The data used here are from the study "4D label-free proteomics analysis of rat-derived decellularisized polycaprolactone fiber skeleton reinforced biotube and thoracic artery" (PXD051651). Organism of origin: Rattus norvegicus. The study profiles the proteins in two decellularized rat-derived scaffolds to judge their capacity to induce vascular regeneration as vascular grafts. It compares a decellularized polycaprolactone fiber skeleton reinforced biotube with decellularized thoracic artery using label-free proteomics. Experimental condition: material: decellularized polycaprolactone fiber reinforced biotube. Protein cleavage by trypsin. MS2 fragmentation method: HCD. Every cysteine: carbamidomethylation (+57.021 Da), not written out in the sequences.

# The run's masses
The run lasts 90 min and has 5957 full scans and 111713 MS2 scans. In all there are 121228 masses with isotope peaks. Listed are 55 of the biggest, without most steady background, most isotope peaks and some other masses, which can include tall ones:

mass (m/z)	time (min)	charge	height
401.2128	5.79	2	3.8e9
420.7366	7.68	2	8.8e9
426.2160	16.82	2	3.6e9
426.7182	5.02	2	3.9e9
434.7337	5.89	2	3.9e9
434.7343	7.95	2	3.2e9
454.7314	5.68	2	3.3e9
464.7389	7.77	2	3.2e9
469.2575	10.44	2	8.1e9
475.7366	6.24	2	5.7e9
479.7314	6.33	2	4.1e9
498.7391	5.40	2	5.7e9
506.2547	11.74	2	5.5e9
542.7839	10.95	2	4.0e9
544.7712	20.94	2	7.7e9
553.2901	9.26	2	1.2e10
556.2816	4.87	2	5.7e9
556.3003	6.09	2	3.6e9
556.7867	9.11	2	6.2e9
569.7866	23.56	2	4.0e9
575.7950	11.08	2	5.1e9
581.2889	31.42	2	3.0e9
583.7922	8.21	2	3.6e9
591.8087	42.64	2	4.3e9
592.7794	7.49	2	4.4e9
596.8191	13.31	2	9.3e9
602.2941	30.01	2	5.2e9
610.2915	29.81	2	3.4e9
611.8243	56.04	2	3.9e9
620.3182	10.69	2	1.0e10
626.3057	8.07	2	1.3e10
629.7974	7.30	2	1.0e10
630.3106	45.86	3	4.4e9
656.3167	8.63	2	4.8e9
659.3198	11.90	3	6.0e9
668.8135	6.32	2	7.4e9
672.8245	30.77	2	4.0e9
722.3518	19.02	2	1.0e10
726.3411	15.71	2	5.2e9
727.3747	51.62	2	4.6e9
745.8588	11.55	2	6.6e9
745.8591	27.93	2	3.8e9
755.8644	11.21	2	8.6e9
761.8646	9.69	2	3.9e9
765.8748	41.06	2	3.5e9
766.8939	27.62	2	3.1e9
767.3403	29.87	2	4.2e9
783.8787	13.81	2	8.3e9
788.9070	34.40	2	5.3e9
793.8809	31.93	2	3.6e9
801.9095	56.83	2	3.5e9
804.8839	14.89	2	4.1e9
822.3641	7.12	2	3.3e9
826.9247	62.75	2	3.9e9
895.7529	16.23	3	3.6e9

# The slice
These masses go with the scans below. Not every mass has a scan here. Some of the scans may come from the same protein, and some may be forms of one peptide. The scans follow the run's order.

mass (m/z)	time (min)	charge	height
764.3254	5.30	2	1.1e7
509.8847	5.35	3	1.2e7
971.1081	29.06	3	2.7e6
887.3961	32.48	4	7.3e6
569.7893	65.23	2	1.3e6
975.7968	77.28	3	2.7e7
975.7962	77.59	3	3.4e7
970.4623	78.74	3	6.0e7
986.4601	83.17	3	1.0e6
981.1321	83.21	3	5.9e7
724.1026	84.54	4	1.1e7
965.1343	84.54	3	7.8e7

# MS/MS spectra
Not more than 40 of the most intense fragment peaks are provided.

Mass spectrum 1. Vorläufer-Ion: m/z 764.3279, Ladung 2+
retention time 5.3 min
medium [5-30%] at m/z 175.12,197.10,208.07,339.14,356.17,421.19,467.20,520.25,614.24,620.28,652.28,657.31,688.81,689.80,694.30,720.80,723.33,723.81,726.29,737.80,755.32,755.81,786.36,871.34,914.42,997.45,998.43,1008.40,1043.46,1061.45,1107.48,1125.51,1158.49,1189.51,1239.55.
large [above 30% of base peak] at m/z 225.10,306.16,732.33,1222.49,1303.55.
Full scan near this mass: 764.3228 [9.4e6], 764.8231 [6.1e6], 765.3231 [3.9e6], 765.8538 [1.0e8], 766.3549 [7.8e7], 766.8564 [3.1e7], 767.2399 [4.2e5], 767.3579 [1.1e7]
Assigned peaks: 175.12 is y1 +R, 306.16 is y2 +M, 421.19 is y3 +D, 520.25 is y4 +V, 657.31 is y5 +H, 786.36 is y6 +E, 914.42 is y7 +Q, 1061.45 is y8 +M(+15.99), 1189.51 is y9 +Q, 1303.55 is y10 +N, 652.28 is y10²⁺, 720.80 is y11²⁺ +H, 225.10 is b2 +SH, 339.14 is b3 +N, 467.20 is b4 +Q, 614.24 is b5 +M(+15.99), 871.34 is b7 +QE, 1008.40 is b8 +H, 1222.49 is b10 +VD, 997.45 is y8-CH4SO, 1125.51 is y9-CH4SO, 1239.55 is y10-CH4SO, 620.28 is y10-CH4SO²⁺, 688.81 is y11-CH4SO²⁺, 1043.46 is b9-CH4SO, 1158.49 is b10-CH4SO, 197.10 is a2, 732.33 is prec-CH4SO²⁺, 755.32 is prec-H2O²⁺, 755.81 is prec-NH3²⁺
Assignment: SHNQM(+15.99)QEHVDMR (99%)

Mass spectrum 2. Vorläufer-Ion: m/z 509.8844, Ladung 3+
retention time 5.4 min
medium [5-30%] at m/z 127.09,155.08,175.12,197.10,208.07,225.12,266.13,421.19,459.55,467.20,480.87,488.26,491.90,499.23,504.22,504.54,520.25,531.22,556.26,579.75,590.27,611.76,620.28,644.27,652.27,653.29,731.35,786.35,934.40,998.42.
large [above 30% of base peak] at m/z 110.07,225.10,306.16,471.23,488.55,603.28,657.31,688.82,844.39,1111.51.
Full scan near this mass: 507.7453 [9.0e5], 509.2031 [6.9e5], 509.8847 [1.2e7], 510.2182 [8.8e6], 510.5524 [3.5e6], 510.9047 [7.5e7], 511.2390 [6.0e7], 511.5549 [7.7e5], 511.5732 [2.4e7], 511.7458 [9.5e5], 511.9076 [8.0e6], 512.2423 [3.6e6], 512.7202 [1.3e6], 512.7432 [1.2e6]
Same neutral mass as scan 1, in a different charge state and at about the same time. Recurring here: scan 1's b4, y1, y2, y3, y4, y5, y6 and y10²⁺.
Assigned peaks: 175.12 is y1 +R, 306.16 is y2 +M, 421.19 is y3 +D, 520.25 is y4 +V, 657.31 is y5 +H, 786.35 is y6 +E, 531.22 is y8²⁺ +M(+15.99)Q, 652.27 is y10²⁺ +NQ, 480.87 is y11³⁺ +H, 225.10 is b2 +SH, 467.20 is b4 +NQ, 611.76 is b10²⁺, 499.23 is y8-CH4SO²⁺, 620.28 is y10-CH4SO²⁺, 197.10 is a2, 488.55 is prec-CH4SO³⁺, 504.22 is prec-NH3³⁺, 110.07 is H immonium
Assignment: SHNQM(+15.99)QEHVDMR (99%)

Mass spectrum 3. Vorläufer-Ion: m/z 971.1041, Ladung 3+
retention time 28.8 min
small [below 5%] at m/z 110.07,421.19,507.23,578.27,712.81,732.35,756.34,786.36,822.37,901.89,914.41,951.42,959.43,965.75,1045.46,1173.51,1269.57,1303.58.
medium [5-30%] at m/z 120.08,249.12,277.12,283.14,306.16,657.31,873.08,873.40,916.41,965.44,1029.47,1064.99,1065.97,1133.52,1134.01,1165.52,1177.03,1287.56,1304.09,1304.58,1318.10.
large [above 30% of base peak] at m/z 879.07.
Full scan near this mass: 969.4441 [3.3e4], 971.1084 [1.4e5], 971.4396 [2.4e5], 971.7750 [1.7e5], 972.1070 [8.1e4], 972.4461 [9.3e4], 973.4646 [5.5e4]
Compared with scan 1, this peptide measures about 1383.65 Da heavier. Shared peaks include that scan's y2, y3, y5, y6 and y7.
Assigned peaks: 306.16 is y2 +MR, 421.19 is y3 +D, 657.31 is y5 +HV, 786.36 is y6 +E, 914.41 is y7 +Q, 1045.46 is y8 +M, 1173.51 is y9 +Q, 1287.56 is y10 +N, 712.81 is y11²⁺ +H, 901.89 is y14²⁺ +QYS, 951.42 is y15²⁺ +V, 1029.47 is y17²⁺ +GV, 1064.99 is y18²⁺ +A, 1133.52 is y19²⁺ +H, 1177.03 is y20²⁺ +S, 1269.57 is y22²⁺ +GQ, 1318.10 is y23²⁺ +P, 879.07 is y23³⁺, 277.12 is b2 +FE, 1303.58 is b23²⁺, 249.12 is a2, 283.14 is internal PGQ, 507.23 is internal PGQSH, 578.27 is internal PGQSHA, 110.07 is H immonium, 120.08 is F immonium
Assignment: FEPGQSHAGVVQYSHNQMQEHVDMR (99%)

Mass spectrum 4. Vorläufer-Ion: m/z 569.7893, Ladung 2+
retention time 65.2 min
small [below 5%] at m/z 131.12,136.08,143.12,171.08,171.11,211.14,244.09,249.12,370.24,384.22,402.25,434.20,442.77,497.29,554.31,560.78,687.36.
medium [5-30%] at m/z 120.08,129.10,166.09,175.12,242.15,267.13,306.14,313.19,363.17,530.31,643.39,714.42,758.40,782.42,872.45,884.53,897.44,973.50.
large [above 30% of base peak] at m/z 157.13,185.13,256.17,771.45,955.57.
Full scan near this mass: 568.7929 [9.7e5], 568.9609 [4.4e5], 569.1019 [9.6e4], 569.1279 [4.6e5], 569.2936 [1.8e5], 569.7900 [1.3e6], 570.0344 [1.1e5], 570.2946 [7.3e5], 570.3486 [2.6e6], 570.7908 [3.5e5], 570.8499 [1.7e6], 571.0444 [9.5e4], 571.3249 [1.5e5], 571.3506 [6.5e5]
Assigned peaks: 166.09 is y1 +F, 267.13 is y2 +T, 370.24 is b3 +KLQ, 687.36 is b5 +WM, 758.40 is b6 +A, 872.45 is b8 +GG, 973.50 is b9 +T, 249.12 is y2-H2O, 306.14 is y3-H2O, 363.17 is y4-H2O, 434.20 is y5-H2O, 560.78 is prec-H2O²⁺, 120.08 is F immonium
Assignment: KLQWMAGGTF (99%)

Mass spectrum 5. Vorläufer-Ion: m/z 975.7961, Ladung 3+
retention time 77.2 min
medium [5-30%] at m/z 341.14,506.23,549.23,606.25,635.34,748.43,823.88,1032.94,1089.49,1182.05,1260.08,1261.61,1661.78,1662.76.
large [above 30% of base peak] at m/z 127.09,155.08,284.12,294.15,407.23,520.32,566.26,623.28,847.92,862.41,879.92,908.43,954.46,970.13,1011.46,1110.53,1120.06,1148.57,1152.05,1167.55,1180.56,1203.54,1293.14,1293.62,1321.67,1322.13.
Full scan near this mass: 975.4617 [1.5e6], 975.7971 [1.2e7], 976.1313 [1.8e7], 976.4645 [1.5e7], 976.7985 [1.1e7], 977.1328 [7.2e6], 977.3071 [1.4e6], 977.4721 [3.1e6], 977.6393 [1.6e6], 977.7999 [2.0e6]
Assigned peaks: 294.15 is y2 +M(+15.99)K, 407.23 is y3 +I, 520.32 is y4 +I, 635.34 is y5 +D, 748.43 is y6 +L, 1661.78 is y14, 879.92 is y15²⁺ +P, 908.43 is y16²⁺ +G, 1152.05 is y21²⁺, 1180.56 is y22²⁺ +G, 155.08 is b2 +GP, 284.12 is b3 +E, 341.14 is b4 +G, 566.26 is b6 +PQ, 623.28 is b7 +G, 1011.46 is b11, 506.23 is b11²⁺, 1110.53 is b12 +V, 1167.55 is b13 +G, 823.88 is b18²⁺, 1032.94 is b21²⁺ +ECE, 1203.54 is b24²⁺ +ILD, 1260.08 is b25²⁺ +I, 1261.61 is y10-H2O, 847.92 is y15-CH4SO²⁺, 1120.06 is y21-CH4SO²⁺, 1148.57 is y22-CH4SO²⁺, 549.23 is b6-NH3, 606.25 is b7-NH3, 127.09 is a2, 954.46 is prec-CH4SO³⁺, 970.13 is prec-NH3³⁺
Assignment: GPEGPQGPPGHVGPP(+15.99)GPDECEILDIIM(+15.99)K (65%); or other (35%)

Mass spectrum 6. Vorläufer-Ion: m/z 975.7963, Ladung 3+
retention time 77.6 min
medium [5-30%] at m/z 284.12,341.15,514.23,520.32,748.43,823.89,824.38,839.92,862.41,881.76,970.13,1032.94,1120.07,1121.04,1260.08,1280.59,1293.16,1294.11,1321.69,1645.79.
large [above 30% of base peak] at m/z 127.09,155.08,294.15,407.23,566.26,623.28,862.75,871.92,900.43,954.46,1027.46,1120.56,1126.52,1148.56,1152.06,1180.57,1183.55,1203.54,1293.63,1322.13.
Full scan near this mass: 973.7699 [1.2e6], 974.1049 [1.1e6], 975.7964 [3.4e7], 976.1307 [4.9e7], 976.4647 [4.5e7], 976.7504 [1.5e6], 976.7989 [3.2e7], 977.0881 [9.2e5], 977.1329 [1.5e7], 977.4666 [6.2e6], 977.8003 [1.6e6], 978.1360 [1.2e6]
Assigned peaks: 294.15 is y2 +M(+15.99)K, 407.23 is y3 +I, 520.32 is y4 +I, 748.43 is y6 +LD, 1645.79 is y14, 871.92 is y15²⁺ +P, 900.43 is y16²⁺ +G, 1152.06 is y21²⁺, 1180.57 is y22²⁺ +G, 155.08 is b2 +GP, 284.12 is b3 +E, 341.15 is b4 +G, 566.26 is b6 +PQ, 623.28 is b7 +G, 1027.46 is b11, 514.23 is b11²⁺, 1126.52 is b12 +V, 1183.55 is b13 +G, 1280.59 is b14 +P, 823.89 is b18²⁺, 1032.94 is b21²⁺ +ECE, 1203.54 is b24²⁺ +ILD, 1260.08 is b25²⁺ +I, 839.92 is y15-CH4SO²⁺, 1148.56 is y22-CH4SO²⁺, 127.09 is a2, 954.46 is prec-CH4SO³⁺, 970.13 is prec-NH3³⁺
Assignment: GPEGPQGPP(+15.99)GHVGPPGPDECEILDIIM(+15.99)K (70%); or other (30%)

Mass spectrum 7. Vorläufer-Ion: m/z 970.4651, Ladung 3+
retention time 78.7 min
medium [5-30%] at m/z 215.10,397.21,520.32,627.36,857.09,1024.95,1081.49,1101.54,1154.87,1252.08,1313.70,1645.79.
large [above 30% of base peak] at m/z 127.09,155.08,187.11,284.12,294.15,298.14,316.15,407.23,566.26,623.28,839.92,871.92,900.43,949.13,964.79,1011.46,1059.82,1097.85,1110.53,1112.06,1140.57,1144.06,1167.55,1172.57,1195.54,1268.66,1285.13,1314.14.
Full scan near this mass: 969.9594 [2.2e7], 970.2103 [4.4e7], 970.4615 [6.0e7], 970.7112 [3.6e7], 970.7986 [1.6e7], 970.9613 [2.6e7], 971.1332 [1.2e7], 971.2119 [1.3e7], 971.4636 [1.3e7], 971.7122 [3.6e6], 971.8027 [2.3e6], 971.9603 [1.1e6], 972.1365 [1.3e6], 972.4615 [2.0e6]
Assigned peaks: 294.15 is y2 +M(+15.99)K, 407.23 is y3 +I, 520.32 is y4 +I, 1645.79 is y14, 871.92 is y15²⁺ +P, 900.43 is y16²⁺ +G, 1144.06 is y21²⁺, 1172.57 is y22²⁺ +G, 1285.13 is y24²⁺ +PQ, 155.08 is b2 +GP, 284.12 is b3 +E, 566.26 is b6 +GPQ, 623.28 is b7 +G, 1011.46 is b11, 1110.53 is b12 +V, 1167.55 is b13 +G, 1024.95 is b21²⁺, 1081.49 is b22²⁺ +I, 1195.54 is b24²⁺ +LD, 1252.08 is b25²⁺ +I, 839.92 is y15-CH4SO²⁺, 1112.06 is y21-CH4SO²⁺, 1140.57 is y22-CH4SO²⁺, 127.09 is a2, 949.13 is prec-CH4SO³⁺, 964.79 is prec-NH3³⁺
Assignment: GPEGPQGPPGHVGPPGPDECEILDIIM(+15.99)K (98%)

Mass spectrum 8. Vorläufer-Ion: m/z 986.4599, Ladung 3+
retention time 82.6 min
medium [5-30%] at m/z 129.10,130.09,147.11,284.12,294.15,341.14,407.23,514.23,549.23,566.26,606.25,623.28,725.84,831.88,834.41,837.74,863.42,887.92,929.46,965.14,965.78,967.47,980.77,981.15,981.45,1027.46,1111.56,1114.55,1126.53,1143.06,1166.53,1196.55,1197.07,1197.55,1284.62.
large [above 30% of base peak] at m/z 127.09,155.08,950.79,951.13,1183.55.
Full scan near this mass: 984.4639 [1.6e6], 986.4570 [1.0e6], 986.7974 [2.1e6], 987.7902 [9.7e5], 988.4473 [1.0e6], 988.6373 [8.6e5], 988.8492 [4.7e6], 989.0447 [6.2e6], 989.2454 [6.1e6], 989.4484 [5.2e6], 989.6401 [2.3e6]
Assigned peaks: 147.11 is y1 +K, 294.15 is y2 +M(+15.99), 407.23 is y3 +I, 887.92 is y15²⁺, 1196.55 is y22²⁺, 155.08 is b2 +GP, 284.12 is b3 +E, 341.14 is b4 +G, 566.26 is b6 +PQ, 623.28 is b7 +G, 1027.46 is b11, 514.23 is b11²⁺, 1126.53 is b12 +V, 1183.55 is b13 +G, 725.84 is b16²⁺ +PP(+15.99)G, 129.10 is y1-H2O, 130.09 is y1-NH3, 549.23 is b6-NH3, 606.25 is b7-NH3, 1166.53 is b13-NH3, 127.09 is a2
Assignment: GPEGPQGPP(+15.99)GHVGPP(+15.99)GP(+15.99)DECEILDIIM(+15.99)K (30%); or other (70%)

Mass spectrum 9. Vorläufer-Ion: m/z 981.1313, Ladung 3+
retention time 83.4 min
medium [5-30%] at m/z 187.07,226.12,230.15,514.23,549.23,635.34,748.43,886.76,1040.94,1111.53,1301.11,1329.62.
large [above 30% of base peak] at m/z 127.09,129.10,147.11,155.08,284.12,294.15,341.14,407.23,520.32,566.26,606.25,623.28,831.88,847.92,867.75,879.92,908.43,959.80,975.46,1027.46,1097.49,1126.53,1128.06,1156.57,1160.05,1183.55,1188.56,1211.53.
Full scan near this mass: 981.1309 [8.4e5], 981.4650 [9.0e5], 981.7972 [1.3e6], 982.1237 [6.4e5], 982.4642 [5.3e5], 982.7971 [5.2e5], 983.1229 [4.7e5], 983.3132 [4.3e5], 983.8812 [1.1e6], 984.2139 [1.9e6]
Against scan 7, this peptide measures about 32.00 Da heavier. Shared peaks include that scan's b2, b3, b6, b7, y2, y3 and y4. Shifted by that mass, divided by the ion's charge: scan 7's b21²⁺ to 1040.94, b22²⁺ to 1097.49, b24²⁺ to 1211.53, y21²⁺ to 1160.05, y22²⁺ to 1188.56.
Assigned peaks: 147.11 is y1 +K, 294.15 is y2 +M(+15.99), 407.23 is y3 +I, 520.32 is y4 +I, 635.34 is y5 +D, 748.43 is y6 +L, 879.92 is y15²⁺, 908.43 is y16²⁺ +G, 1111.53 is y20²⁺, 1160.05 is y21²⁺ +P, 1188.56 is y22²⁺ +G, 1301.11 is y24²⁺ +PQ, 1329.62 is y25²⁺ +G, 886.76 is y25³⁺, 155.08 is b2 +GP, 284.12 is b3 +E, 341.14 is b4 +G, 566.26 is b6 +PQ, 623.28 is b7 +G, 1027.46 is b11, 514.23 is b11²⁺, 1126.53 is b12 +V, 1183.55 is b13 +G, 831.88 is b18²⁺, 1040.94 is b21²⁺ +ECE, 1097.49 is b22²⁺ +I, 1211.53 is b24²⁺ +LD, 129.10 is y1-H2O, 230.15 is y2-CH4SO, 847.92 is y15-CH4SO²⁺, 1128.06 is y21-CH4SO²⁺, 1156.57 is y22-CH4SO²⁺, 549.23 is b6-NH3, 606.25 is b7-NH3, 127.09 is a2, 959.80 is prec-CH4SO³⁺, 975.46 is prec-NH3³⁺, 187.07 is internal EG, 226.12 is internal PQ
Assignment: GPEGPQGPP(+15.99)GHVGPP(+15.99)GPDECEILDIIM(+15.99)K (65%); or other (35%)

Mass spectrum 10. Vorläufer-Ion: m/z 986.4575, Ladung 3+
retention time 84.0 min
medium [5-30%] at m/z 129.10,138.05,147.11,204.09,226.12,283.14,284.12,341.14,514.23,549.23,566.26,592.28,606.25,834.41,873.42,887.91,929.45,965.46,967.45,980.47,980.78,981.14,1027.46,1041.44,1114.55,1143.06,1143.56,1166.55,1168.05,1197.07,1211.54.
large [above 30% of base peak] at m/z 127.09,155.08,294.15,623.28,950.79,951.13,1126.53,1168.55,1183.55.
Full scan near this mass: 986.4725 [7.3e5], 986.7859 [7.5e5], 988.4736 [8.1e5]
Assigned peaks: 147.11 is y1 +K, 294.15 is y2 +M(+15.99), 887.91 is y15²⁺, 1168.05 is y21²⁺, 967.45 is y27³⁺, 155.08 is b2 +GP, 284.12 is b3 +E, 341.14 is b4 +G, 566.26 is b6 +PQ, 623.28 is b7 +G, 1027.46 is b11, 514.23 is b11²⁺, 1126.53 is b12 +V, 1183.55 is b13 +G, 592.28 is b13²⁺, 129.10 is y1-H2O, 549.23 is b6-NH3, 606.25 is b7-NH3, 127.09 is a2, 980.78 is prec-NH3³⁺, 226.12 is internal PQ, 283.14 is internal GPQ, 1168.55 is y21²⁺+i
Assignment: GPEGPQGPP(+15.99)GHVGPP(+15.99)GP(+15.99)DECEILDIIM(+15.99)K (15%); or GPEGPQGPP(+15.99)GHVGP(+15.99)P(+15.99)GPDECEILDIIM(+15.99)K (15%); or other (70%)

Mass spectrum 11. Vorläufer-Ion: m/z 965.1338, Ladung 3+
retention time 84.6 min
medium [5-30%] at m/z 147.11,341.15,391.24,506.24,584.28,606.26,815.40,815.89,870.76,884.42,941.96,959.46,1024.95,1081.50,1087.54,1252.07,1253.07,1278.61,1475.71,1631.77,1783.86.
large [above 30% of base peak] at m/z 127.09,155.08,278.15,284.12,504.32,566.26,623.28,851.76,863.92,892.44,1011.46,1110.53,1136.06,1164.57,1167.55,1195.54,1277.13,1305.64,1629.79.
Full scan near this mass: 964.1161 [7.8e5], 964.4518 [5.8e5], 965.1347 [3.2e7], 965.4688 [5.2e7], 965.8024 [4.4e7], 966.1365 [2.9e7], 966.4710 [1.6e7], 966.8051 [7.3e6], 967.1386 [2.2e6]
Compared with scan 7, this peptide measures about 15.99 Da lighter. The peaks in common include that scan's b6, b7, b11, b12, b13, b21²⁺, b24²⁺ and b25²⁺. Shifted by that mass, divided by the ion's charge: scan 7's y2 to 278.15, y3 to 391.24, y4 to 504.32, y14 to 1629.79, y15²⁺ to 863.92.
Assigned peaks: 147.11 is y1 +K, 278.15 is y2 +M, 391.24 is y3 +I, 504.32 is y4 +I, 1475.71 is y12, 1629.79 is y14 +PG, 815.40 is y14²⁺, 863.92 is y15²⁺ +P, 1783.86 is y16 +G, 892.44 is y16²⁺, 941.96 is y17²⁺ +V, 1087.54 is y20²⁺ +PGH, 1136.06 is y21²⁺ +P, 1164.57 is y22²⁺ +G, 1277.13 is y24²⁺ +PQ, 1305.64 is y25²⁺ +G, 870.76 is y25³⁺, 155.08 is b2 +GP, 284.12 is b3 +E, 341.15 is b4 +G, 566.26 is b6 +PQ, 623.28 is b7 +G, 1011.46 is b11, 506.24 is b11²⁺, 1110.53 is b12 +V, 1167.55 is b13 +G, 584.28 is b13²⁺, 815.89 is b18²⁺, 1024.95 is b21²⁺ +ECE, 1195.54 is b24²⁺ +ILD, 1252.07 is b25²⁺ +I, 606.26 is b7-NH3, 127.09 is a2, 959.46 is prec-NH3³⁺
Assignment: GPEGPQGPPGHVGPPGPDECEILDIIMK (95%)

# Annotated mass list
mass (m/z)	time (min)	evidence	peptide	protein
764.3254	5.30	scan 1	SHNQM(+15.99)QEHVDMR	Col6a1
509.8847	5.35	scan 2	SHNQM(+15.99)QEHVDMR	Col6a1
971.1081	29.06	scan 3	FEPGQSHAGVVQYSHNQMQEHVDMR	Col6a1
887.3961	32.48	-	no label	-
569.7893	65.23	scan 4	KLQWMAGGTF	Col6a1
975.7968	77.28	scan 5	GPEGPQGPPGHVGPP(+15.99)GPDECEILDIIM(+15.99)K (uncertain)	Col6a1, if the peptide is right
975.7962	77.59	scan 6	GPEGPQGPP(+15.99)GHVGPPGPDECEILDIIM(+15.99)K (uncertain)	Col6a1, if the peptide is right
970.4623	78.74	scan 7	GPEGPQGPPGHVGPPGPDECEILDIIM(+15.99)K	Col6a1
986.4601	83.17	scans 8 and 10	GPEGPQGPP(+15.99)GHVGPP(+15.99)GP(+15.99)DECEILDIIM(+15.99)K (only a guess)	Col6a1, if the peptide is right
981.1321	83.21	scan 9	GPEGPQGPP(+15.99)GHVGPP(+15.99)GPDECEILDIIM(+15.99)K (uncertain)	Col6a1, if the peptide is right
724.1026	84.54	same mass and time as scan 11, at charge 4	GPEGPQGPPGHVGPPGPDECEILDIIMK	Col6a1
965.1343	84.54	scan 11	GPEGPQGPPGHVGPPGPDECEILDIIMK	Col6a1

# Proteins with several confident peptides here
- Scans 1, 2, 3, 4, 7 and 11: 4 peptides of Collagen alpha-1(VI) chain (Col6a1, D3ZUL3). These scans cover residues 583-610, 661-685 and 701-710 of its 1034 residues. Scans 5, 6, 8, 9 and 10 may belong here too.